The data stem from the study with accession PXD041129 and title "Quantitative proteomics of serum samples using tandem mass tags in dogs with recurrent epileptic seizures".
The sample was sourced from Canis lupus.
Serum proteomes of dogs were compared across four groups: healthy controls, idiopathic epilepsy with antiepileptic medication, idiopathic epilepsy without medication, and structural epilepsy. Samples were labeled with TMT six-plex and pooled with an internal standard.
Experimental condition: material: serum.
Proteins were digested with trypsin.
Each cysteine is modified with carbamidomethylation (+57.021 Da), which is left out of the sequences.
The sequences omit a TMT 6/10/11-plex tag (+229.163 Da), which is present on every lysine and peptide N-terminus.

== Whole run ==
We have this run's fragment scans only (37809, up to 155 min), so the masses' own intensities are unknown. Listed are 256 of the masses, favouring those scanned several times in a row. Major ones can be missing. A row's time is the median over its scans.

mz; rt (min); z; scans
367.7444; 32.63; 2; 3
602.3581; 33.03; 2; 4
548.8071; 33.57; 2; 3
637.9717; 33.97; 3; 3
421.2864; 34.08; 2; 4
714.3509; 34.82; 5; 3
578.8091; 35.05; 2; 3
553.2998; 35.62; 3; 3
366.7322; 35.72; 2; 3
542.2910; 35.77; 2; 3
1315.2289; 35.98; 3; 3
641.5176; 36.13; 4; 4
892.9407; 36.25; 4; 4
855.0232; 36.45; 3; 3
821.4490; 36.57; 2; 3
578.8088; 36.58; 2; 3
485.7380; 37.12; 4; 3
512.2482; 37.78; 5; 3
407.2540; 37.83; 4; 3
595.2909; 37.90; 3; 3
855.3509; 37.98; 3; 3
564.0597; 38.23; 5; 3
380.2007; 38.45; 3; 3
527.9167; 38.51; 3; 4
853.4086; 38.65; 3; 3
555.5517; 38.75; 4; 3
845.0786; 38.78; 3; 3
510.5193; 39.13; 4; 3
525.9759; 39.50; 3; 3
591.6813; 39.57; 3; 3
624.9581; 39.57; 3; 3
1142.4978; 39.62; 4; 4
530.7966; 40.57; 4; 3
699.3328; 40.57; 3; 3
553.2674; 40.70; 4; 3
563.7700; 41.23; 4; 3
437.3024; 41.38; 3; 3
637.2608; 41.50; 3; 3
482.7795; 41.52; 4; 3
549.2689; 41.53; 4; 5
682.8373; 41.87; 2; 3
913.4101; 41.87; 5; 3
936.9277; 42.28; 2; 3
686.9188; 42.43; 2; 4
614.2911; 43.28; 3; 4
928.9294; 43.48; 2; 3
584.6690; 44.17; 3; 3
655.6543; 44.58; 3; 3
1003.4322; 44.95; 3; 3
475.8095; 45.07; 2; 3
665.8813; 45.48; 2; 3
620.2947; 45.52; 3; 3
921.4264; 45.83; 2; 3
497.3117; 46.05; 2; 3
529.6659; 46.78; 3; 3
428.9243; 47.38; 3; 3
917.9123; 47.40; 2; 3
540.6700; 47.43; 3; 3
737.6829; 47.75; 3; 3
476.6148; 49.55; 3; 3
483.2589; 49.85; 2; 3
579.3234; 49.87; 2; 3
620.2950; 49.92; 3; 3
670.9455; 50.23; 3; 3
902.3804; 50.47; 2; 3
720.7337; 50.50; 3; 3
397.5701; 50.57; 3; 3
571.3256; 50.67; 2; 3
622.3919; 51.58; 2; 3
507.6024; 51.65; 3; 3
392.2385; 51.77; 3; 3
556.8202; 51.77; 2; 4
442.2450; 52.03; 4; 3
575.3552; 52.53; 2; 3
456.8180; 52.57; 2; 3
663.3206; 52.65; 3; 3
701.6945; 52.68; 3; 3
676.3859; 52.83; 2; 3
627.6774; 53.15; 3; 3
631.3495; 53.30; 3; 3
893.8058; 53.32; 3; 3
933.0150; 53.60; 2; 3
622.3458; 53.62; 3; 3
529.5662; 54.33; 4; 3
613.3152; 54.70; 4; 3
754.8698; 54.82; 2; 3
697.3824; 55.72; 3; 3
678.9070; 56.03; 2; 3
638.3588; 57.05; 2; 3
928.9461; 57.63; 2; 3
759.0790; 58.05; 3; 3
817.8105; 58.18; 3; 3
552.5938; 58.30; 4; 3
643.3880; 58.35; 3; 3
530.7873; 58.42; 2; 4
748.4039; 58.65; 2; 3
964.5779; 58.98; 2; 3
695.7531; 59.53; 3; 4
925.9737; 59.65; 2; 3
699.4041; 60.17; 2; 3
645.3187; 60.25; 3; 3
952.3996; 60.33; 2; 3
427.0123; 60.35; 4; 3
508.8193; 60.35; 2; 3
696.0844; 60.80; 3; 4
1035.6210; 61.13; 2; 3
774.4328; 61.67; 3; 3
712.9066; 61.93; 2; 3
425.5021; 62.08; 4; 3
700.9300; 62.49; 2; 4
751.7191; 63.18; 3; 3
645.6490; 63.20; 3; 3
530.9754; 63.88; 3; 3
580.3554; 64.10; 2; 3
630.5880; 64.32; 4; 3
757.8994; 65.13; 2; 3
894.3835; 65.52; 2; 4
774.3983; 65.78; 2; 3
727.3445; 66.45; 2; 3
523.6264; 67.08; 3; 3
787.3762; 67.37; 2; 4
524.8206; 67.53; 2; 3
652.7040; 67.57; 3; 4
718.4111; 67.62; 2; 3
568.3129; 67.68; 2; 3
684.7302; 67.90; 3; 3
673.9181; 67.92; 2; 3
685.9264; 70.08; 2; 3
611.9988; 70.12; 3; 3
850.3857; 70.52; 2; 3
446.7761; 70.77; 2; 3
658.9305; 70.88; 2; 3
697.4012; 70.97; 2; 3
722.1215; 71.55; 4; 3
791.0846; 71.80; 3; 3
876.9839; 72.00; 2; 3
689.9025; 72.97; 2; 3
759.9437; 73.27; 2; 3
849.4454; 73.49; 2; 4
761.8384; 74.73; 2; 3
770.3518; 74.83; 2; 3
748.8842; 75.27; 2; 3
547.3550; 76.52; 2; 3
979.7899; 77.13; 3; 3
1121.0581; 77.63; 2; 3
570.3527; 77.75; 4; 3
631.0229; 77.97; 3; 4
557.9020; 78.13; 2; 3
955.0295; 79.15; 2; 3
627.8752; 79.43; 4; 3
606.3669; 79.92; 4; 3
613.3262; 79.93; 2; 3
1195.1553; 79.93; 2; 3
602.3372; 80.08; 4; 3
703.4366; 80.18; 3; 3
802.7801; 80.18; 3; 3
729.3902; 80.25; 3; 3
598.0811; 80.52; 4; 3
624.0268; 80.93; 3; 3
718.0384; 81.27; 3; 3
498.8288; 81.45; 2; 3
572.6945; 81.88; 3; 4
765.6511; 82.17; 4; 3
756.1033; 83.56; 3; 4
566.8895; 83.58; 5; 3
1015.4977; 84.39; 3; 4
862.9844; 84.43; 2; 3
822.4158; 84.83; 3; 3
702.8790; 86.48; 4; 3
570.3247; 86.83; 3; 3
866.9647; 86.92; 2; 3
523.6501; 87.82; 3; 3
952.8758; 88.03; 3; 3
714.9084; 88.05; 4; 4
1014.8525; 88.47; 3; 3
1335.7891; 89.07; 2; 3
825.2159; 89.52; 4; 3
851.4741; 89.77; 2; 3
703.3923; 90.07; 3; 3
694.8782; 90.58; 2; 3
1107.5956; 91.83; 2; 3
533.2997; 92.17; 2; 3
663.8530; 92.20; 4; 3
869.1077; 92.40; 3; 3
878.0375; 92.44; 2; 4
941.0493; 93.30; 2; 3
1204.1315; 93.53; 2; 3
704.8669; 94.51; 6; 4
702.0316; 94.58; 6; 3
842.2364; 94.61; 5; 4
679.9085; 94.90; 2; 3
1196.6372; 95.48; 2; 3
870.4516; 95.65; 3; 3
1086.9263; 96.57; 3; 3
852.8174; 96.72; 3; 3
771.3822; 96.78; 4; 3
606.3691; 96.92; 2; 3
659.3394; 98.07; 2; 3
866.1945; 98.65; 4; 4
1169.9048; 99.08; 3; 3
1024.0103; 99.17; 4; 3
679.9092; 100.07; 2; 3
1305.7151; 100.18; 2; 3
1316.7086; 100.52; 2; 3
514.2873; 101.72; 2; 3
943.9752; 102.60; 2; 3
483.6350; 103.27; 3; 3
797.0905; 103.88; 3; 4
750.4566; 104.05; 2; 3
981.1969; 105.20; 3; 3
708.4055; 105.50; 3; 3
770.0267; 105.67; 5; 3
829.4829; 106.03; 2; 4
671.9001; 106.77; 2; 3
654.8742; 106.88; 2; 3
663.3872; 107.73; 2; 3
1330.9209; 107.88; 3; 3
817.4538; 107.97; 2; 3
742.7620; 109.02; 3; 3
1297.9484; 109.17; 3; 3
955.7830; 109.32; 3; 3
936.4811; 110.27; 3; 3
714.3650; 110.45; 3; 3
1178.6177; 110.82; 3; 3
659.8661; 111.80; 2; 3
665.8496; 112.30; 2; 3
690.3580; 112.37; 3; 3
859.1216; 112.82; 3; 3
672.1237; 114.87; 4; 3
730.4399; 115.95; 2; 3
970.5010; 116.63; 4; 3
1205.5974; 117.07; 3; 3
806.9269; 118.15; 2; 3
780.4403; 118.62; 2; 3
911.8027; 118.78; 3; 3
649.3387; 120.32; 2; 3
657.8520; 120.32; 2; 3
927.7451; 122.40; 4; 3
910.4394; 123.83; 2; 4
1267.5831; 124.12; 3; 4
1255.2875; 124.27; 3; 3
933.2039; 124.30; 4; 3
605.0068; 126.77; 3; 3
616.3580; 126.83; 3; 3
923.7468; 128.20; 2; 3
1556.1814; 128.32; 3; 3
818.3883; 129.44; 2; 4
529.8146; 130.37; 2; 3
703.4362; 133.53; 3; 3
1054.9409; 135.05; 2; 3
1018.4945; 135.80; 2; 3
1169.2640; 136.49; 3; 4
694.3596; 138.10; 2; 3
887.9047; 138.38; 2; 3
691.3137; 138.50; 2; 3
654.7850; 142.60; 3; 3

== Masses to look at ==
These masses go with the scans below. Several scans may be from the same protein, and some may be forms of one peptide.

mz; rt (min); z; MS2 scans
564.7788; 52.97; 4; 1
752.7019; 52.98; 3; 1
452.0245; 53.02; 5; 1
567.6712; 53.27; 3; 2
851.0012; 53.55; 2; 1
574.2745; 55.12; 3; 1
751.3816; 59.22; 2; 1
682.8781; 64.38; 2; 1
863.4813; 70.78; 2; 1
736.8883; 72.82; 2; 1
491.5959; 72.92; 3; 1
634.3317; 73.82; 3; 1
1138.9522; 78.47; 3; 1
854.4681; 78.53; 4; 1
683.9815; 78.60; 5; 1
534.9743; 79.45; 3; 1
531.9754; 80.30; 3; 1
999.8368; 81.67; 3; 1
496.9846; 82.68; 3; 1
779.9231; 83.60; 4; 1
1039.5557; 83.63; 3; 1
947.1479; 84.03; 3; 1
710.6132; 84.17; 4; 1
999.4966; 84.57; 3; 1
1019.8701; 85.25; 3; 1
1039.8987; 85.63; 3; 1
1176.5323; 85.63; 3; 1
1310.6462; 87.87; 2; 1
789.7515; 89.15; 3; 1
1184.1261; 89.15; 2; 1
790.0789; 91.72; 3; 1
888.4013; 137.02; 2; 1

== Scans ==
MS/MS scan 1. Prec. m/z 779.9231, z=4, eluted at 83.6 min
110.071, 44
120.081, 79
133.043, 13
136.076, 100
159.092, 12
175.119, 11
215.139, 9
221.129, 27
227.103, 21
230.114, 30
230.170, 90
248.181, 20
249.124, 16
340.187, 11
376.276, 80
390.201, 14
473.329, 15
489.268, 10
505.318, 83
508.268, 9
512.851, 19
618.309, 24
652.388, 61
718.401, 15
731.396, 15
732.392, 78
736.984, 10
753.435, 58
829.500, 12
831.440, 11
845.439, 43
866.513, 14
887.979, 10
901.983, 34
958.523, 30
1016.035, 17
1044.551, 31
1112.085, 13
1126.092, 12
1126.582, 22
Candidate: CVEISCQKPEIIN(deam)GYLTFEK [0.95]
Protein: Complement factor H (CFH, A0A8C0S2A6)
Fragment ions:
imm(F) 120.08
imm(C(cam)) 133.04
imm(Y) 136.08
int. LT 215.14
int. TF-CO 221.13
int. PE 227.10
tag ion 230.17
int. TF 249.12
int. PEI 340.19
y1 376.28
b1 390.20
b2 489.27
y2 505.32
b3 618.31
y3 652.39
b4 731.40
b8²⁺ 732.39
y4 753.44
b10²⁺ 845.44
y5 866.51
b11²⁺ 901.98
b12²⁺ 958.52
b13²⁺ 1016.04
b14²⁺ 1044.55

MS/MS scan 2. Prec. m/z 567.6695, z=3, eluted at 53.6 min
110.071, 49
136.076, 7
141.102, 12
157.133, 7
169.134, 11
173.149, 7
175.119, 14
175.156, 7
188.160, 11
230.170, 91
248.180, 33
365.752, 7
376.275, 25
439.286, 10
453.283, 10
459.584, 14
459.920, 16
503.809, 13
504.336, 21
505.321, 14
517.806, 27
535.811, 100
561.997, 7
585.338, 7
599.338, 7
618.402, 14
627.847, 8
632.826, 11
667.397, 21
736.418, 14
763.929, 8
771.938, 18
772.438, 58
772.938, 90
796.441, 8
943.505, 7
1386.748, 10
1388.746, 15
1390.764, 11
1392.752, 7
Candidate: GNKFEYGAK [0.99]
Protein: Complement factor H (CFH, A0A8C0S2A6)
Fragment ions:
imm(Y) 136.08
tag ion 230.17
y1 376.28
b4²⁺ 453.28
y3 504.34
b5²⁺ 517.81
precursor-NH3³⁺ 562.00
b6²⁺ 599.34
b7²⁺ 627.85
y4 667.40
y5 796.44
y6 943.51

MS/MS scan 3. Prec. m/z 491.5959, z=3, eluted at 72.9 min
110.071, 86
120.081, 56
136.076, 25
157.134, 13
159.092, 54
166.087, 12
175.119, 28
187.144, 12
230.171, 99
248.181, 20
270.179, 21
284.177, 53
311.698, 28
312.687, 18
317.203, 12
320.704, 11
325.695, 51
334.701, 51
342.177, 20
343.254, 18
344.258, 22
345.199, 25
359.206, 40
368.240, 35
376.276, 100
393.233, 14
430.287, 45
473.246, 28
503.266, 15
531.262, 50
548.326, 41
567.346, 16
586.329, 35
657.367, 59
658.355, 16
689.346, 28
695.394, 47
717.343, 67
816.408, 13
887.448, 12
Candidate: N(deam)GEWVALNPSR [0.99]
Protein: Complement factor H (CFH, A0A8C0S2A6)
Fragment ions:
imm(W) 159.09
y1 175.12
tag ion 230.17
a1 317.20
y3-NH3 342.18
b1 345.20
y3 359.21
y4 473.25
a3 503.27
b3 531.26
y5 586.33
y6 657.37
a4 689.35
b4 717.34
b5 816.41
b6 887.45

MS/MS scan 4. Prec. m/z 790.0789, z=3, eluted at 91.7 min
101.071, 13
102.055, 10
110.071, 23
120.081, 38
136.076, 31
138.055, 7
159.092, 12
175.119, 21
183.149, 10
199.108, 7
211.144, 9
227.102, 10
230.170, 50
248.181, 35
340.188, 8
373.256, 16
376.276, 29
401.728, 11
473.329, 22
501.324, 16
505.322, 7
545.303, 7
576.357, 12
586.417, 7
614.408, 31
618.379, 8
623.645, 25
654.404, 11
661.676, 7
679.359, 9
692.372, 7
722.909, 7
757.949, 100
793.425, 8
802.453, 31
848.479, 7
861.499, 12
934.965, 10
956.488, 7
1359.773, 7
Candidate: LASIPLESDQEYTFGN(deam)VVR [0.90]
Protein: Complement factor H (CFH, A0A8C0S2A6)
Fragment ions:
imm(Q) 101.07
imm(E) 102.06
imm(F) 120.08
imm(Y) 136.08
y1 175.12
tag ion 230.17
int. PLE 340.19
y3 373.26
a3 473.33
b3 501.32
y5 545.30
a4 586.42
b4 614.41
y6 692.37
y7 793.43
y8 956.49

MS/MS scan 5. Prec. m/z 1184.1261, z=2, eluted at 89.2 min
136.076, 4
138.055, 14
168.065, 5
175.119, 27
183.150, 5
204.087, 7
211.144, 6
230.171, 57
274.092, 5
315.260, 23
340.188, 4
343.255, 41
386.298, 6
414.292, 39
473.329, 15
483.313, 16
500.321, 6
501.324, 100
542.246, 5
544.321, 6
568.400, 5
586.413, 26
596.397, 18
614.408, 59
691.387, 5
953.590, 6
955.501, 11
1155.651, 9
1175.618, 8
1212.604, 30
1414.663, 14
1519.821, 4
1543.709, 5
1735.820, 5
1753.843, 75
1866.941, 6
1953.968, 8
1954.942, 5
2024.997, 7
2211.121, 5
Against scan 4, this peptide measures about 0.98 Da lighter. Recurring here: that scan's b3, b4 and y1. Moved by the same mass: that scan's y5 to 544.32, y6 to 691.39, y8 to 955.50.
Candidate: LASIPLESDQEYTFGNVVR [0.99]
Protein: Complement factor H (CFH, A0A8C0S2A6)
Fragment ions:
imm(Y) 136.08
y1 175.12
int. IP-CO 183.15
int. IP 211.14
tag ion 230.17
a1 315.26
int. PLE 340.19
b1 343.26
a2 386.30
b2 414.29
a3 473.33
b3-H2O 483.31
b3 501.32
int. PLESD 542.25
y5 544.32
a4 586.41
b4-H2O 596.40
b4 614.41
y6 691.39
b7 953.59
y8 955.50
b9 1155.65
precursor-NH3²⁺ 1175.62
y10 1212.60
y12 1414.66
y13 1543.71
y15-H2O 1735.82
y15 1753.84
y16 1866.94
y17 1953.97
y18 2025.00

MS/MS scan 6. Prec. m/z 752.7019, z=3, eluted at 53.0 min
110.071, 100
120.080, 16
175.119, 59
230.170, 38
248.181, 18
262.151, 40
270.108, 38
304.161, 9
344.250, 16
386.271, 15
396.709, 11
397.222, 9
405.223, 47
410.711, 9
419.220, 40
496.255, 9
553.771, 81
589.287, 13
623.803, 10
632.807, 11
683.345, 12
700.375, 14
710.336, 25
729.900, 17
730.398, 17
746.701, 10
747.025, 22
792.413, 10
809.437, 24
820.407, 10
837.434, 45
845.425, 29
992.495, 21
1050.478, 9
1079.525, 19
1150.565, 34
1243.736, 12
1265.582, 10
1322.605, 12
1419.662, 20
Candidate: RPCGHPGDASFGSFHLER [0.99]
Protein: Complement factor H (CFH, A0A8C0S2A6)
Fragment ions:
imm(H) 110.07
imm(F) 120.08
y1 175.12
tag ion 230.17
int. PGD 270.11
y2 304.16
b1 386.27
b5-NH3²⁺ 410.71
b5²⁺ 419.22
b7²⁺ 496.26
b8²⁺ 553.77
b9²⁺ 589.29
b10-H2O²⁺ 623.80
b10²⁺ 632.81
b4-NH3 683.35
b4 700.38
y13²⁺ 710.34
precursor-H2O³⁺ 746.70
precursor-NH3³⁺ 747.03
a5 809.44
b5-NH3 820.41
b5 837.43
y7 845.43
y8 992.50
y9 1079.53
y10 1150.57
y11 1265.58
y12 1322.61
y13 1419.66

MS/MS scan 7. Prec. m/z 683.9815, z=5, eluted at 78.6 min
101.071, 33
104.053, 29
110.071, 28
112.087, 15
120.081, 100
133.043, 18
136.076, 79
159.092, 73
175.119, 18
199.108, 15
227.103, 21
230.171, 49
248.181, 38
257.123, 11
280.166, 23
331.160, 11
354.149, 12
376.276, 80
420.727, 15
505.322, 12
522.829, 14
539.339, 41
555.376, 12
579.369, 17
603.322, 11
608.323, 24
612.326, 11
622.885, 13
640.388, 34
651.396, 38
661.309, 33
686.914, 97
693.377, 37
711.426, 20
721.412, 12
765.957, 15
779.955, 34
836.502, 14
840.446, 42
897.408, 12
Candidate: KETQVLSGAWLQQTYPEGTQATYK picked at isotope +1 [0.85]
Protein: Complement factor H (CFH, A0A8C0S2A6)
Fragment ions:
imm(Q) 101.07
imm(Y) 136.08
imm(W) 159.09
int. PE-CO 199.11
int. PE 227.10
tag ion 230.17
int. QQ 257.12
y1 376.28
b5²⁺ 522.83
y2 539.34
b6²⁺ 579.37
y9-H2O²⁺ 603.32
y9²⁺ 612.33
b7²⁺ 622.89
y3 640.39
b8²⁺ 651.40
b9²⁺ 686.91
y4 711.43
b10²⁺ 779.96
b11²⁺ 836.50

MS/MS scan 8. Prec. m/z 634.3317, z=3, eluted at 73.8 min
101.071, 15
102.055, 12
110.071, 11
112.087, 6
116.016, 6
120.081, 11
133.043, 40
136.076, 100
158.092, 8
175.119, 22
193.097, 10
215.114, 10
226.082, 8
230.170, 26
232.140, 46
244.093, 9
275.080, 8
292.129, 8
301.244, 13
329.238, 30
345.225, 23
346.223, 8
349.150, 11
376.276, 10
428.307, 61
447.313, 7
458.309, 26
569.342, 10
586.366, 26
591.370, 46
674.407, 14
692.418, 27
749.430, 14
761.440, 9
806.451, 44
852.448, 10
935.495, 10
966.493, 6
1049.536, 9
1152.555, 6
Candidate: VVYTCNEGYQLIGR [0.99]
Protein: Complement factor H (CFH, A0A8C0S2A6)
Fragment ions:
imm(Q) 101.07
imm(E) 102.06
imm(R-NH3) 112.09
imm(C(cam)) 133.04
imm(Y) 136.08
y1-NH3 158.09
y1 175.12
y2-NH3 215.11
int. NE-H2O 226.08
tag ion 230.17
y2 232.14
int. NE 244.09
int. CN 275.08
int. YQ 292.13
a1 301.24
b1 329.24
y3 345.23
int. GYQ 349.15
b2 428.31
y4 458.31
y5-NH3 569.34
y5 586.37
b3 591.37
b4-H2O 674.41
b4 692.42
y6 749.43
y7 806.45
b5 852.45
y8 935.50
b6 966.49
y9 1049.54
b8 1152.56

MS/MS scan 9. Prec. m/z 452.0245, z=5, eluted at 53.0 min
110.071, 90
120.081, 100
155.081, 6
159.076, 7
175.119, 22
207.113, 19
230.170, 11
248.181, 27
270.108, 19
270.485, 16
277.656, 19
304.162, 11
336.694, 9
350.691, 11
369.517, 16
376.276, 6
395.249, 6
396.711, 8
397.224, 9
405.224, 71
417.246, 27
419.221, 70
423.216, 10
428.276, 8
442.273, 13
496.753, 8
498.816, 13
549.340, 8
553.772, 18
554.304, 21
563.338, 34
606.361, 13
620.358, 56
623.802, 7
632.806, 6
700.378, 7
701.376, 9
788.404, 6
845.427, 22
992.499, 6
Same neutral mass as scan 6, in a different charge state and at about the same time. The peaks in common include scan 6's b4, b5²⁺, b8²⁺, b10²⁺, y1, y2, y7 and y8.
Candidate: RPCGHPGDASFGSFHLER [0.99]
Protein: Complement factor H (CFH, A0A8C0S2A6)
Fragment ions:
imm(H) 110.07
imm(F) 120.08
int. PG 155.08
int. AS 159.08
y1 175.12
tag ion 230.17
int. PGD 270.11
y4²⁺ 277.66
y2 304.16
b4²⁺ 350.69
b8³⁺ 369.52
y3 417.25
b5²⁺ 419.22
y7²⁺ 423.22
y8²⁺ 496.75
b8²⁺ 553.77
y4 554.30
b10-H2O²⁺ 623.80
b10²⁺ 632.81
b4 700.38
y5 701.38
y6 788.40
y7 845.43
y8 992.50

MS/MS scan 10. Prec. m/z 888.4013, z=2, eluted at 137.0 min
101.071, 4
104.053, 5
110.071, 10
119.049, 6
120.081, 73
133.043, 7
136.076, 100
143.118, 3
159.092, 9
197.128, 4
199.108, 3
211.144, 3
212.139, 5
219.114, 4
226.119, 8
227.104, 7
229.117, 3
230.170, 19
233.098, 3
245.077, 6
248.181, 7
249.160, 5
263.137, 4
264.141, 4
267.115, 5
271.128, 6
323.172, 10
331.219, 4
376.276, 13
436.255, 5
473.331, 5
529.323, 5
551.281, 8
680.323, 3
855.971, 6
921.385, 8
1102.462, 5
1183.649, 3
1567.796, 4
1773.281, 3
Candidate: no peptide assigned

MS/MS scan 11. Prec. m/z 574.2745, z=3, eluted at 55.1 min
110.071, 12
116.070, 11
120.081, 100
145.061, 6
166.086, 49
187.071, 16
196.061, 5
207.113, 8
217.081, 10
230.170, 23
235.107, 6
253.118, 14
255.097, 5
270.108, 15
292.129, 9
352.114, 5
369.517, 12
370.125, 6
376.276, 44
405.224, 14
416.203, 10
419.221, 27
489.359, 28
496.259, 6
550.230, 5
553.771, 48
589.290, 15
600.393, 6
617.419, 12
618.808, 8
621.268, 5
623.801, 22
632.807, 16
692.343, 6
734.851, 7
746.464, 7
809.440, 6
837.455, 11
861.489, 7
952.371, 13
Against scan 6, this peptide measures about 535.28 Da lighter. Recurring here: scan 6's b5²⁺, b7²⁺, b8²⁺, b9²⁺ and b10²⁺.
Candidate: RPCGHPGDASFGSF [0.99]
Protein: Complement factor H (CFH, A0A8C0S2A6)
Fragment ions:
imm(H) 110.07
imm(F) 120.08
int. GS 145.06
y1 166.09
int. DA 187.07
tag ion 230.17
y2-H2O 235.11
y2 253.12
int. PGD 270.11
y3-H2O 292.13
b5²⁺ 419.22
b7²⁺ 496.26
b8²⁺ 553.77
b9²⁺ 589.29
b10-H2O²⁺ 623.80
b10²⁺ 632.81
b12²⁺ 734.85

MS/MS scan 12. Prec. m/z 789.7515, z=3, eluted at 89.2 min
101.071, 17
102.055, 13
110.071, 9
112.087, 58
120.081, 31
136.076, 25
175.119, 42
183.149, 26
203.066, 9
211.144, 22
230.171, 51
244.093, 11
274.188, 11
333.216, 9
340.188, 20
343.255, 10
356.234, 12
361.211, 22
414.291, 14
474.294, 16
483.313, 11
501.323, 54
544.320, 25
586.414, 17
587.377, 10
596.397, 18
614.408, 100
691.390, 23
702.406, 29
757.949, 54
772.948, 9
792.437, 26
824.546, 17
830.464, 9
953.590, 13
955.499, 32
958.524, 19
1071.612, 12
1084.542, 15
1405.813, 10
The same neutral mass as scan 5, at another charge and at about the same time. The peaks in common include scan 5's b2, b3, b4, b7, y1, y5, y6 and y8.
Candidate: LASIPLESDQEYTFGNVVR [0.99]
Protein: Complement factor H (CFH, A0A8C0S2A6)
Fragment ions:
imm(Q) 101.07
imm(E) 102.06
imm(R-NH3) 112.09
imm(F) 120.08
imm(Y) 136.08
y1 175.12
int. IP-CO 183.15
int. SD 203.07
int. IP 211.14
tag ion 230.17
int. DQ 244.09
y2 274.19
int. PLE 340.19
b1 343.26
y3-NH3 356.23
b2 414.29
b3-H2O 483.31
b3 501.32
y5 544.32
a4 586.41
b4-H2O 596.40
b4 614.41
y6 691.39
y7 792.44
b6 824.55
b7 953.59
y8 955.50
y9 1084.54

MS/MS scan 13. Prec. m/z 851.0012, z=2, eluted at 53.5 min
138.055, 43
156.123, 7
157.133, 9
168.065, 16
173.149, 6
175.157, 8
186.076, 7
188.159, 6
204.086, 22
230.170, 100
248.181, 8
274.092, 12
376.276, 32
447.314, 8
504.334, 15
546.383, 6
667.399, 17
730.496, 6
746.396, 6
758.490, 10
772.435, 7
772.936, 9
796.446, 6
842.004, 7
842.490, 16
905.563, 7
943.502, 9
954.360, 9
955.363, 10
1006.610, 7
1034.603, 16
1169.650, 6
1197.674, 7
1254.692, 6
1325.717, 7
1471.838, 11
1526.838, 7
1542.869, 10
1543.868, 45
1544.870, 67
Same neutral mass as scan 2, at another charge and at about the same time. Recurring here: that scan's y1, y3, y4, y5 and y6.
Candidate: GNKFEYGAK [0.99]
Protein: Complement factor H (CFH, A0A8C0S2A6)
Fragment ions:
tag ion 230.17
y1 376.28
y2 447.31
y3 504.33
y4 667.40
a3 730.50
b3 758.49
y5 796.45
precursor-H2O²⁺ 842.00
precursor-NH3²⁺ 842.49
b4 905.56
y6 943.50
a5 1006.61
b5 1034.60
b6 1197.67
b7 1254.69
b8 1325.72

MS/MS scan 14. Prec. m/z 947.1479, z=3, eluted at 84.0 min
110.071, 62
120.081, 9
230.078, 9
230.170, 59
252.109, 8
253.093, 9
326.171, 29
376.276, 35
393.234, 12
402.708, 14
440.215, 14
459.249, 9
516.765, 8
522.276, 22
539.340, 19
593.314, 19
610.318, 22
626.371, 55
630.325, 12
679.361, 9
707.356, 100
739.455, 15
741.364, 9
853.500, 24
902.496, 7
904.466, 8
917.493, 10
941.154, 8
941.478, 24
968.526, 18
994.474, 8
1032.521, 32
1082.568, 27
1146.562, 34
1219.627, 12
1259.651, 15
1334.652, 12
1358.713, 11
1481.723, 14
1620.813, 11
Candidate: YEANPLDNIVFDHNDNISYK [0.99]
Protein: a variant or close relative of Complement factor H (CFH, A0A8C0S2A6)
Fragment ions:
imm(H) 110.07
imm(F) 120.08
int. DN 230.08
tag ion 230.17
int. HN 252.11
int. DH 253.09
int. PLD 326.17
y1 376.28
b1 393.23
int. NPLD 440.22
b2 522.28
y2 539.34
b3 593.31
y8²⁺ 610.32
y3 626.37
a4 679.36
b4 707.36
y4 739.46
y10²⁺ 741.36
y5 853.50
y13²⁺ 904.47
b6 917.49
precursor-NH3³⁺ 941.48
y6 968.53
b7 1032.52
y7 1082.57
b8 1146.56
y8 1219.63
b9 1259.65
y9 1334.65
b10 1358.71
y10 1481.72
b12 1620.81

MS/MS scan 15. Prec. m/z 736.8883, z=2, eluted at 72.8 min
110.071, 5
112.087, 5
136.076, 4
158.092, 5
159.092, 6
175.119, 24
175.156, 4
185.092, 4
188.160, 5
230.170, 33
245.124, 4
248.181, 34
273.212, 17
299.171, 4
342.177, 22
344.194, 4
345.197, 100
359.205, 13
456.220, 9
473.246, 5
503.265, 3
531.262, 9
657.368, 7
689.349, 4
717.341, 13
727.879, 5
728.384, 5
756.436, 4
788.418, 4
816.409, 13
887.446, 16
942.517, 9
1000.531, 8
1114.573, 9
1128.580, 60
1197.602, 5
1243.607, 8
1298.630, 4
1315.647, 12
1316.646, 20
The same neutral mass as scan 3, in a different charge state and at about the same time. Shared peaks include scan 3's b3, b4, b5, b6, y1, y3, y4 and y6.
Candidate: N(deam)GEWVALNPSR [0.99]
Protein: Complement factor H (CFH, A0A8C0S2A6)
Fragment ions:
imm(R-NH3) 112.09
y1-NH3 158.09
imm(W) 159.09
y1 175.12
int. PS 185.09
tag ion 230.17
y2-NH3 245.12
int. ALN 299.17
y3-NH3 342.18
b1 345.20
y3 359.21
y4-NH3 456.22
y4 473.25
a3 503.27
b3 531.26
y6 657.37
a4 689.35
b4 717.34
precursor-H2O²⁺ 727.88
precursor-H2O²⁺ isotope 728.38
y7 756.44
a5 788.42
b5 816.41
b6 887.45
y8 942.52
b7 1000.53
b8 1114.57
y10 1128.58

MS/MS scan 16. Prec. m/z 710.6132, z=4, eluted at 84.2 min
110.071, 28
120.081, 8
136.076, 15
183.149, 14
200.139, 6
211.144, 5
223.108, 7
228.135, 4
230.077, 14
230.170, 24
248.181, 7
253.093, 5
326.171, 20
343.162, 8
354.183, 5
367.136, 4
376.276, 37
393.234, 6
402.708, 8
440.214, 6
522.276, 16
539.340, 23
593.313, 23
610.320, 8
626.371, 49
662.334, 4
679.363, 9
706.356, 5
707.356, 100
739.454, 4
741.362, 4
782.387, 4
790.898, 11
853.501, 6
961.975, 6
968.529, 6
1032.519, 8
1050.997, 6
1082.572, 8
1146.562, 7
Same neutral mass as scan 14, in a different charge state and at about the same time. Shared peaks include scan 14's y2, y3, y4, y5, y6, y7, y8²⁺ and y10²⁺.
Candidate: YEANPLDNIVFDHNDNISYK [0.99]
Protein: a variant or close relative of Complement factor H (CFH, A0A8C0S2A6)
Fragment ions:
imm(H) 110.07
imm(F) 120.08
imm(Y) 136.08
int. PL-CO 183.15
int. NI-CO 200.14
int. PL 211.14
int. NI 228.14
int. DN 230.08
tag ion 230.17
int. DH 253.09
int. PLD 326.17
int. LDN 343.16
int. DHN 367.14
y1 376.28
b1 393.23
int. NPLD 440.21
b2 522.28
y2 539.34
b3 593.31
y8²⁺ 610.32
y3 626.37
a4 679.36
precursor-NH3⁴⁺ 706.36
b4 707.36
y4 739.45
y10²⁺ 741.36
y11-NH3²⁺ 782.39
y11²⁺ 790.90
y5 853.50
y14²⁺ 961.98
y6 968.53
b7 1032.52
b16²⁺ 1051.00
y7 1082.57
b8 1146.56

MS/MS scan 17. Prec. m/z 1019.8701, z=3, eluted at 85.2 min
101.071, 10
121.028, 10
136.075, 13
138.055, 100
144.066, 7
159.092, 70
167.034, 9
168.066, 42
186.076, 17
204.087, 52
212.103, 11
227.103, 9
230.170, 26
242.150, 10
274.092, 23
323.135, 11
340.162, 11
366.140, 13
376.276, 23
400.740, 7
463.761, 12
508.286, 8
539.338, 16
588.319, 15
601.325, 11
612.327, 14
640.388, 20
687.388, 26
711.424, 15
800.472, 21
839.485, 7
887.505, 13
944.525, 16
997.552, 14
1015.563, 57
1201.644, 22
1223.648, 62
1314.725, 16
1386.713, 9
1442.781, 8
Candidate: ETQVLSGAWLQQTYPEGTQATYK [0.99]
Protein: Complement factor H (CFH, A0A8C0S2A6)
Fragment ions:
imm(Q) 101.07
imm(Y) 136.08
imm(W) 159.09
int. PE 227.10
tag ion 230.17
int. LQ 242.15
y1 376.28
y2 539.34
b3 588.32
y9²⁺ 612.33
y3 640.39
b4 687.39
y4 711.42
b5 800.47
y5 839.49
b6 887.51
b7 944.53
y7 997.55
b8 1015.56
b9 1201.64
y9 1223.65
b10 1314.73
y10 1386.71
b11 1442.78

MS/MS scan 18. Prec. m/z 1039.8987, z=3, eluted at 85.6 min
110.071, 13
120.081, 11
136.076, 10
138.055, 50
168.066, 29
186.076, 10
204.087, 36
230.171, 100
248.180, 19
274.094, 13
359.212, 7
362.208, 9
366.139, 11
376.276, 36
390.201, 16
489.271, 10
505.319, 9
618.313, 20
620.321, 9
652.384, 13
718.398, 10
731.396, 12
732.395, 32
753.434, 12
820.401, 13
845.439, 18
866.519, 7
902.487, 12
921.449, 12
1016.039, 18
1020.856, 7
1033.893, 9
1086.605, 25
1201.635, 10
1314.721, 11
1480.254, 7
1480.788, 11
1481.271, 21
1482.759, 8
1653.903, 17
Candidate: CVEISCQKPEIIN(deam)GYLTFEK picked at isotope +1 [0.90]
Protein: Complement factor H (CFH, A0A8C0S2A6)
Fragment ions:
imm(F) 120.08
imm(Y) 136.08
tag ion 230.17
a1 362.21
y1 376.28
b1 390.20
b2 489.27
y2 505.32
b3 618.31
y3 652.38
b4 731.40
b8²⁺ 732.40
y4 753.43
b10²⁺ 845.44
y5 866.52
b13²⁺ 1016.04
precursor-NH3³⁺ 1033.89
y7 1086.61
y8 1201.64
y9 1314.72
y12 1653.90

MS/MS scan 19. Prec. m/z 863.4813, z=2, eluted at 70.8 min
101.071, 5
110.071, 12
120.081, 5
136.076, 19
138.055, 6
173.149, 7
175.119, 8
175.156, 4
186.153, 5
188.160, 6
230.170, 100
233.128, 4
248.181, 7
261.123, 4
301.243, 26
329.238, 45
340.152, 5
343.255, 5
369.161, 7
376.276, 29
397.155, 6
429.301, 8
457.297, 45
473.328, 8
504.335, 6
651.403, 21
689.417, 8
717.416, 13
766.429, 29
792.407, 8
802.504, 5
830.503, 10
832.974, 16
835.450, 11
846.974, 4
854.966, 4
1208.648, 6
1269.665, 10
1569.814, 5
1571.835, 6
Candidate: VQPYLDEFQK picked at isotope +1 [0.80]
Protein: Apolipoprotein A-I (APOA1, P15497, Bos taurus), a common contaminant, if the peptide is right
Fragment ions:
imm(Q) 101.07
imm(F) 120.08
imm(Y) 136.08
tag ion 230.17
int. PY-CO 233.13
int. PY 261.12
a1 301.24
b1 329.24
y1 376.28
a2 429.30
b2 457.30
y2 504.34
y3 651.40
a4 689.42
b4 717.42
a5 802.50
b5 830.50

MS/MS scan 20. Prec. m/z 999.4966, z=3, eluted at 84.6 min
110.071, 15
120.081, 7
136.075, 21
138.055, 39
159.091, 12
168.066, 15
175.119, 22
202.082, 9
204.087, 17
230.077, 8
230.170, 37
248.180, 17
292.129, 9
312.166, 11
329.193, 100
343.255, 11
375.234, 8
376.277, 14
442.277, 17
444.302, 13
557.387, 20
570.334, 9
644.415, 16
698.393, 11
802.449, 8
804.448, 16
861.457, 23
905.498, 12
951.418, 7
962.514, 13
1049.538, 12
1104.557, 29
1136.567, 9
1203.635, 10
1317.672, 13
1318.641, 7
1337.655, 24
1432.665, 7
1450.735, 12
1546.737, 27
Candidate: ITISCTGSSSNIGGN(deam)NVGWYQQLPGR [0.70]; alternatively ITISCTGSSSNIGGNN(deam)VGWYQQLPGR [0.15]
Protein: Ig-like domain-containing protein (A0A8P0TBZ8)
Fragment ions for the first candidate:
imm(Y) 136.08
imm(W) 159.09
y1 175.12
int. SN 202.08
int. N(deam)N 230.08
tag ion 230.17
int. YQ 292.13
y3-NH3 312.17
y3 329.19
b1 343.26
y4 442.28
b2 444.30
b3 557.39
y5 570.33
b4 644.42
y6 698.39
b5 804.45
y7 861.46
b6 905.50
b7 962.51
b8 1049.54
y9 1104.56
b9 1136.57
y10 1203.64
y11 1317.67
b11 1337.66
b12 1450.74
y14 1546.74

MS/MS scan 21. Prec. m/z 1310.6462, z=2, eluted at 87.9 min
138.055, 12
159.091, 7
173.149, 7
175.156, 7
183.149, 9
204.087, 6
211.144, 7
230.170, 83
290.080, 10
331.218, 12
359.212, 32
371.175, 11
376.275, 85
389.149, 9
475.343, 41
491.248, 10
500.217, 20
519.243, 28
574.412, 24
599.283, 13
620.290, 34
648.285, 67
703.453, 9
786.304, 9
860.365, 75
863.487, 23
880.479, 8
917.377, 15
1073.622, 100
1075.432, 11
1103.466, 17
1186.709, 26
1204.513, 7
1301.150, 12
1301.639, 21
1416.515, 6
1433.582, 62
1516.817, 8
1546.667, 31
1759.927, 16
Candidate: ECEPDGWTNDIPICEVVK picked at isotope +1 [0.99]
Protein: Complement factor H (CFH, A0A8C0S2A6)
Fragment ions:
imm(W) 159.09
int. IP-CO 183.15
int. IP 211.14
tag ion 230.17
int. CE 290.08
a1 331.22
b1 359.21
int. PIC 371.18
y1 376.28
int. CEV 389.15
y2 475.34
a2 491.25
int. PICE 500.22
b2 519.24
y3 574.41
int. PICEV 599.28
a3 620.29
b3 648.29
y4 703.45
b5 860.37
y5 863.49
y7 1073.62
b7 1103.47
y8 1186.71
b8 1204.51
precursor-H2O²⁺ 1301.15
precursor-NH3²⁺ 1301.64
b10 1433.58
y11 1516.82
b11 1546.67
y13 1759.93

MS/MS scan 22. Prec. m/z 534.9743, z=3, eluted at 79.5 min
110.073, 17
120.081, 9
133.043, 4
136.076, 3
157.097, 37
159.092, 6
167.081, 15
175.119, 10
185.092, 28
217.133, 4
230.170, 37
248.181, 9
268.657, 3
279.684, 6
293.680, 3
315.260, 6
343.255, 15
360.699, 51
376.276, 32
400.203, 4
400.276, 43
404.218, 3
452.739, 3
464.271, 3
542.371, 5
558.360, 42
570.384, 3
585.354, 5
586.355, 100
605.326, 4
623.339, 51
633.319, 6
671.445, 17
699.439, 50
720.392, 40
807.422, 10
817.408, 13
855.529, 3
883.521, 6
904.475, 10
Candidate: LGWIPSPSCK [0.99]
Protein: Complement factor H (CFH, A0A8C0S2A6)
Fragment ions:
imm(C(cam)) 133.04
int. PS-CO 157.10
imm(W) 159.09
int. PS-H2O 167.08
int. PS 185.09
tag ion 230.17
y2²⁺ 268.66
a1 315.26
b1 343.26
y4²⁺ 360.70
y1 376.28
b2 400.28
y5²⁺ 404.22
y6²⁺ 452.74
a3 558.36
b3 586.36
y3-H2O 605.33
y3 623.34
a4 671.45
b4 699.44
y4 720.39
y5 807.42
a6 855.53
b6 883.52
y6 904.48

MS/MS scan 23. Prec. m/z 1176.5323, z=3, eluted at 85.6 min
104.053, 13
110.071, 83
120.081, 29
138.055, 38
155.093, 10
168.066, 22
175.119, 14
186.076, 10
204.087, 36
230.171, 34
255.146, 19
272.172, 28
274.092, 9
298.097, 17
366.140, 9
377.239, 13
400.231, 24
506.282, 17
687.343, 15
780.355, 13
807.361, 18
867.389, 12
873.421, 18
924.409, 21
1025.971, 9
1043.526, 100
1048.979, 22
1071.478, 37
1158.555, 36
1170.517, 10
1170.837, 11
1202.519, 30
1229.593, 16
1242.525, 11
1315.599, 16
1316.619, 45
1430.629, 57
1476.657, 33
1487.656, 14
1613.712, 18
Candidate: FECNSGFMLDGPSEIHCSAN(deam)GIWSAEQPR picked at isotope +1 [0.90]
Protein: Complement factor H (CFH, A0A8C0S2A6)
Fragment ions:
imm(M) 104.05
imm(H) 110.07
imm(F) 120.08
y1 175.12
tag ion 230.17
y2-NH3 255.15
y2 272.17
int. HC 298.10
b1 377.24
y3 400.23
b2 506.28
y6 687.34
b4 780.36
y14²⁺ 807.36
b5 867.39
y7 873.42
b6 924.41
b16²⁺ 1025.97
y9 1043.53
y19²⁺ 1048.98
b7 1071.48
y10 1158.56
precursor-NH3³⁺ 1170.52
b8 1202.52
y11 1229.59
b20²⁺ 1242.53
b9 1315.60
y12 1316.62
b10 1430.63
y13 1476.66
b11 1487.66
y14 1613.71

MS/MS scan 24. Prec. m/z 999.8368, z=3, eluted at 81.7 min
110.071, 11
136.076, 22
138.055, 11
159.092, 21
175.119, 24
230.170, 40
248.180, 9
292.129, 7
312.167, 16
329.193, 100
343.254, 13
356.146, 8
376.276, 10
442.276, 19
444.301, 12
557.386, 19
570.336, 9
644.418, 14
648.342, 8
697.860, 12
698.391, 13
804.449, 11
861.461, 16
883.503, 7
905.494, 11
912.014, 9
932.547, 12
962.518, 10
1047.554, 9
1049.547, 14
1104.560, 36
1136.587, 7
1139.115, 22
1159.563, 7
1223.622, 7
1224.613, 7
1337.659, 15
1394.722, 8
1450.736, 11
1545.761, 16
Candidate: ITISCTGSSSNIGGNNVGWYQQLPGR picked at isotope +2 [0.99]
Protein: Ig-like domain-containing protein (A0A8P0TBZ8)
Fragment ions:
imm(Y) 136.08
imm(W) 159.09
y1 175.12
tag ion 230.17
int. YQ 292.13
y3-NH3 312.17
y3 329.19
b1 343.25
y4 442.28
b2 444.30
b3 557.39
y5 570.34
b4 644.42
y6 698.39
b5 804.45
y7 861.46
b6 905.49
b7 962.52
b8 1049.55
y9 1104.56
b9 1136.59
b10 1223.62
b11 1337.66
b12 1450.74
y14 1545.76

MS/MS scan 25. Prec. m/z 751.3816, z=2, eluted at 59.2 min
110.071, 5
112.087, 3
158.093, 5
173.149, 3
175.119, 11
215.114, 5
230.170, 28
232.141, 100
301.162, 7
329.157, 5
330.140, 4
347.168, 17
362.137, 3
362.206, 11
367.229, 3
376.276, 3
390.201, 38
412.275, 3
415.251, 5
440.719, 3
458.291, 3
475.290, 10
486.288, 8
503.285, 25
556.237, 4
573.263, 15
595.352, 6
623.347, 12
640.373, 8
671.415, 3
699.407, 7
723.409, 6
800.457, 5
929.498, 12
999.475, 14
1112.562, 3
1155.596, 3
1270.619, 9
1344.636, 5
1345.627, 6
Candidate: CLPVTEPEN(deam)GR [0.99]
Protein: Complement factor H (CFH, A0A8C0S2A6)
Fragment ions:
imm(R-NH3) 112.09
y1-NH3 158.09
y1 175.12
y2-NH3 215.11
tag ion 230.17
y2 232.14
y3-H2O 329.16
y3-NH3 330.14
y3 347.17
a1 362.21
b1 390.20
a2 475.29
b2 503.29
y5-NH3 556.24
y5 573.26
a4 671.42
b4 699.41
b5 800.46
b6 929.50
y9 999.48
y10 1112.56
b8 1155.60
b9 1270.62

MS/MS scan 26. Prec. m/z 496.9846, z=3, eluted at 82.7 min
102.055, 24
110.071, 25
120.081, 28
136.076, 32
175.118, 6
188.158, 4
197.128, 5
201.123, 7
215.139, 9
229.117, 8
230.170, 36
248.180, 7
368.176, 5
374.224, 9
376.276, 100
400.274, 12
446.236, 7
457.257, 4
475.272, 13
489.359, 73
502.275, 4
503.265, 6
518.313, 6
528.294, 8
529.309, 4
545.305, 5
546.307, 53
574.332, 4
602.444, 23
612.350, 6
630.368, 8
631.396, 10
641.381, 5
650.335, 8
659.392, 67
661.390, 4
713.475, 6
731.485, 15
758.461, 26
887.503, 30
Candidate: ISQTVEILK [0.99]
Protein: Septin 5 (SEPTIN5, A0A8C0P0K9)
Fragment ions:
imm(E) 102.06
int. TV 201.12
int. VE 229.12
tag ion 230.17
y1 376.28
y2 489.36
y3 602.44
a4 631.40
b4-H2O 641.38
b4 659.39
y4-H2O 713.48
y4 731.49
b5 758.46
b6 887.50

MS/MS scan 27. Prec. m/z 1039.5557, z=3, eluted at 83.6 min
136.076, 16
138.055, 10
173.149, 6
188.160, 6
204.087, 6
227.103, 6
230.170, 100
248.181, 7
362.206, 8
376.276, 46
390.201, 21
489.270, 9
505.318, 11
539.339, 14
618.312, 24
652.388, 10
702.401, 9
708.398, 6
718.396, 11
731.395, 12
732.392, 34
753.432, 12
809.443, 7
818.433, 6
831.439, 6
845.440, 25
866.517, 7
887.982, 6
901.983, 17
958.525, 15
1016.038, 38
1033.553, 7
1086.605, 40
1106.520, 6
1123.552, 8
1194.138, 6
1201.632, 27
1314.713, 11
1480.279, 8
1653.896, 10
The same neutral mass as scan 1, in a different charge state and at about the same time. Recurring here: scan 1's b11²⁺, b12²⁺, b13²⁺, y1, y2, y3, y4 and y5.
Candidate: CVEISCQKPEIIN(deam)GYLTFEK [0.99]
Protein: Complement factor H (CFH, A0A8C0S2A6)
Fragment ions:
imm(Y) 136.08
int. PE 227.10
tag ion 230.17
a1 362.21
y1 376.28
b1 390.20
b2 489.27
y2 505.32
b3 618.31
y3 652.39
b4 731.40
b8²⁺ 732.39
y4 753.43
b5 818.43
b10²⁺ 845.44
y5 866.52
b11²⁺ 901.98
b12²⁺ 958.53
b13²⁺ 1016.04
precursor-H2O³⁺ 1033.55
y7 1086.61
b7 1106.52
y8 1201.63
y9 1314.71
y12 1653.90

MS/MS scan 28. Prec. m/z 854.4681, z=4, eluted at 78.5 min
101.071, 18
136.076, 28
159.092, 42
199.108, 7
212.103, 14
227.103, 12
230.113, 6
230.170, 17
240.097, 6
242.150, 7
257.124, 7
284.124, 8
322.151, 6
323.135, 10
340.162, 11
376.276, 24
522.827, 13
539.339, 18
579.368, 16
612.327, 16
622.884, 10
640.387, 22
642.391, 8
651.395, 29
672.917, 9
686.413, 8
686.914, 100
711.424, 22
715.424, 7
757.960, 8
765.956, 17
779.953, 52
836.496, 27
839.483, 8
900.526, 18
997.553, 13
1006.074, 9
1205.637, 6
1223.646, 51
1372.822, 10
Relative to scan 17, this peptide measures about 357.25 Da heavier. Shared peaks include scan 17's y1, y2, y3, y4, y5, y7, y9 and y9²⁺. Shifted by that mass: scan 17's b8 to 1372.82 (b9 here).
Candidate: KETQVLSGAWLQQTYPEGTQATYK [0.99]
Protein: Complement factor H (CFH, A0A8C0S2A6)
Fragment ions:
imm(Q) 101.07
imm(Y) 136.08
imm(W) 159.09
int. PE-CO 199.11
int. TQ-H2O 212.10
int. PE 227.10
int. TQ 230.11
tag ion 230.17
int. LQ 242.15
int. QQ 257.12
int. PEG 284.12
y1 376.28
b5²⁺ 522.83
y2 539.34
b6²⁺ 579.37
y9²⁺ 612.33
b7²⁺ 622.88
y3 640.39
b8-H2O²⁺ 642.39
b8²⁺ 651.40
b9²⁺ 686.91
y4 711.42
b10²⁺ 779.95
b11²⁺ 836.50
y5 839.48
b12²⁺ 900.53
y7 997.55
b14-H2O²⁺ 1006.07
y9-H2O 1205.64
y9 1223.65
b9 1372.82

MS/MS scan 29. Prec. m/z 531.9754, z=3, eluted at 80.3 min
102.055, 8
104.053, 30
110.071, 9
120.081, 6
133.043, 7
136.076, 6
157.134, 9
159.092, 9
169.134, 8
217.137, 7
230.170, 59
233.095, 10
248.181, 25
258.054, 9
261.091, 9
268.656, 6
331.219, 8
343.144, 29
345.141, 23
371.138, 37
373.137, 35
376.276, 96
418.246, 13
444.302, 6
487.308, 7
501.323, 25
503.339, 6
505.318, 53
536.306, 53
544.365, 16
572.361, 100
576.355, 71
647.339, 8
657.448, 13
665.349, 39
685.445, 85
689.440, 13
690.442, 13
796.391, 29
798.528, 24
Candidate: TLGAIIMECK [0.99]
Protein: Complement factor H (CFH, A0A8C0S2A6)
Fragment ions:
imm(E) 102.06
imm(M) 104.05
imm(C(cam)) 133.04
tag ion 230.17
int. ME-CO 233.10
int. ME 261.09
y2²⁺ 268.66
b1 331.22
y1 376.28
b2 444.30
b3 501.32
y2 536.31
a4 544.37
b4 572.36
y3-H2O 647.34
a5 657.45
y3 665.35
b5 685.45
y4 796.39
b6 798.53

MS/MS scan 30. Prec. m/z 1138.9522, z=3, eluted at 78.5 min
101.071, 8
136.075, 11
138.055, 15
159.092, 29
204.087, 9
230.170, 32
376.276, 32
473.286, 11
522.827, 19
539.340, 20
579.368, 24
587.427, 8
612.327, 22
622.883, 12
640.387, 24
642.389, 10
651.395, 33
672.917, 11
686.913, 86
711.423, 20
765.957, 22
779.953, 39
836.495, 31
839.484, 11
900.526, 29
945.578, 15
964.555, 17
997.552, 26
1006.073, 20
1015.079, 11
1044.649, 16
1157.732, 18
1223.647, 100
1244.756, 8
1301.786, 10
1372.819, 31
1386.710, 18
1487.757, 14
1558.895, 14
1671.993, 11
The same neutral mass as scan 28, in a different charge state and at about the same time. The peaks in common include that scan's y1, y2, y3, y4, y5, y7, y9 and y9²⁺.
Candidate: KETQVLSGAWLQQTYPEGTQATYK [0.99]
Protein: Complement factor H (CFH, A0A8C0S2A6)
Fragment ions:
imm(Q) 101.07
imm(Y) 136.08
imm(W) 159.09
tag ion 230.17
y1 376.28
b5²⁺ 522.83
y2 539.34
b6²⁺ 579.37
b1 587.43
y9²⁺ 612.33
b7²⁺ 622.88
y3 640.39
b8-H2O²⁺ 642.39
b8²⁺ 651.40
b9²⁺ 686.91
y4 711.42
b10²⁺ 779.95
b11²⁺ 836.50
y5 839.48
b12²⁺ 900.53
b4 945.58
b13²⁺ 964.56
y7 997.55
b14-H2O²⁺ 1006.07
b14²⁺ 1015.08
b5 1044.65
b6 1157.73
y9 1223.65
b7 1244.76
b8 1301.79
b9 1372.82
y10 1386.71
y11 1487.76
b10 1558.90
b11 1671.99

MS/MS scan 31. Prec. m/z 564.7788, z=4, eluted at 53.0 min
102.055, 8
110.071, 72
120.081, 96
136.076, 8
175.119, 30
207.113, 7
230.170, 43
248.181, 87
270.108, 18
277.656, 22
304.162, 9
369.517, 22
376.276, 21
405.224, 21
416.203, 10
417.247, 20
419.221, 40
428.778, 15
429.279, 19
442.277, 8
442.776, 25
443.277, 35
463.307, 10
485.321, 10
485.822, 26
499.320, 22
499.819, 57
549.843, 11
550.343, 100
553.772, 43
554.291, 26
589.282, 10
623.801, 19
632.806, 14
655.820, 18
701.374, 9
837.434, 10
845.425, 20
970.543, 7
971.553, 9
The same neutral mass as scan 9, in a different charge state and at about the same time. Recurring here: that scan's b8³⁺, b10²⁺, y1, y2, y3, y4²⁺, y5 and y7.
Candidate: RPCGHPGDASFGSFHLER [0.99]
Protein: Complement factor H (CFH, A0A8C0S2A6)
Fragment ions:
imm(E) 102.06
imm(H) 110.07
imm(F) 120.08
y1 175.12
tag ion 230.17
int. PGD 270.11
y4²⁺ 277.66
y2 304.16
b8³⁺ 369.52
y3 417.25
b5²⁺ 419.22
b8²⁺ 553.77
b10-H2O²⁺ 623.80
b10²⁺ 632.81
y5 701.37
b5 837.43
y7 845.43

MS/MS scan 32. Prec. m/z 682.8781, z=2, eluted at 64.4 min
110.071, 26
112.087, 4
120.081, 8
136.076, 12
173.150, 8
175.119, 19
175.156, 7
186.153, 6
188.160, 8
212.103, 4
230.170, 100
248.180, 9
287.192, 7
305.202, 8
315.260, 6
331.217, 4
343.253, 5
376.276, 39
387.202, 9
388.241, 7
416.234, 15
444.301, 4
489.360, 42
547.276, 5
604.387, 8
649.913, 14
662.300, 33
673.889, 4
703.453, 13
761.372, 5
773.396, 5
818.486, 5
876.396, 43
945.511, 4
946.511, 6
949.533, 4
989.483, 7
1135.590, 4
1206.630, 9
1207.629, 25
Candidate: GEMDVDIK [0.99]
Protein: Vitamin K-dependent protein C (PROC, Q28278)
Fragment ions:
tag ion 230.17
b1 287.19
y1 376.28
a2 388.24
b2 416.23
y2 489.36
b3 547.28
y3 604.39
b4 662.30
y4 703.45
b5 761.37
y5 818.49
b6 876.40
y6 949.53
b7 989.48

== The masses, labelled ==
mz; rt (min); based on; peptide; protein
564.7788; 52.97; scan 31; RPCGHPGDASFGSFHLER; CFH
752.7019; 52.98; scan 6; RPCGHPGDASFGSFHLER; CFH
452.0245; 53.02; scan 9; RPCGHPGDASFGSFHLER; CFH
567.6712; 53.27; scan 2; GNKFEYGAK; CFH
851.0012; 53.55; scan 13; GNKFEYGAK; CFH
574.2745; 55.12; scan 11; RPCGHPGDASFGSF; CFH
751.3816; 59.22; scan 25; CLPVTEPEN(deam)GR; CFH
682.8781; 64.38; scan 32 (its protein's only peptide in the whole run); GEMDVDIK; PROC (rests on one peptide)
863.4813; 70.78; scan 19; VQPYLDEFQK picked at isotope +1 (uncertain); APOA1 of Bos taurus, a contaminant, if the peptide is right
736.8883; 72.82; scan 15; N(deam)GEWVALNPSR; CFH
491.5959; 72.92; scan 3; N(deam)GEWVALNPSR; CFH
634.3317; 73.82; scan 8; VVYTCNEGYQLIGR; CFH
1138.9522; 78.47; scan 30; KETQVLSGAWLQQTYPEGTQATYK; CFH
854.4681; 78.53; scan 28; KETQVLSGAWLQQTYPEGTQATYK; CFH
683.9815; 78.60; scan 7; KETQVLSGAWLQQTYPEGTQATYK picked at isotope +1; CFH
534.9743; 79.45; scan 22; LGWIPSPSCK; CFH
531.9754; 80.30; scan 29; TLGAIIMECK; CFH
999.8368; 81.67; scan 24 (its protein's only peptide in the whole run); ITISCTGSSSNIGGNNVGWYQQLPGR picked at isotope +2; Ig-like domain-containing protein (A0A8P0TBZ8) (rests on one peptide)
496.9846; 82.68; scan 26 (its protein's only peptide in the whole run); ISQTVEILK; SEPTIN5 (rests on one peptide)
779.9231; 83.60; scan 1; CVEISCQKPEIIN(deam)GYLTFEK; CFH
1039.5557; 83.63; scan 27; CVEISCQKPEIIN(deam)GYLTFEK; CFH
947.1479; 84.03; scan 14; YEANPLDNIVFDHNDNISYK; a variant or close relative of CFH
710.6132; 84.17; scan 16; YEANPLDNIVFDHNDNISYK; a variant or close relative of CFH
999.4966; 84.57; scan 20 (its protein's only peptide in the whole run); ITISCTGSSSNIGGN(deam)NVGWYQQLPGR (uncertain); Ig-like domain-containing protein (A0A8P0TBZ8) (rests on one peptide)
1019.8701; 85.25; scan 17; ETQVLSGAWLQQTYPEGTQATYK; CFH
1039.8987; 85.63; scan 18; CVEISCQKPEIIN(deam)GYLTFEK picked at isotope +1; CFH
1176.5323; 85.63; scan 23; FECNSGFMLDGPSEIHCSAN(deam)GIWSAEQPR picked at isotope +1; CFH
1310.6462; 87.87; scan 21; ECEPDGWTNDIPICEVVK picked at isotope +1; CFH
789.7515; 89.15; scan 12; LASIPLESDQEYTFGNVVR; CFH
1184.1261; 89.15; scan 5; LASIPLESDQEYTFGNVVR; CFH
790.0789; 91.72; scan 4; LASIPLESDQEYTFGN(deam)VVR; CFH
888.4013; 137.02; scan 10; unknown; -

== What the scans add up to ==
- Scans 1, 2, 3, 4, 5, 6, 7, 8, 9, 11, 12, 13, 14, 15, 16, 17, 18, 21, 22, 23, 25, 27, 28, 29, 30 and 31: 15 peptides of Complement factor H (CFH, A0A8C0S2A6) or of its close relatives.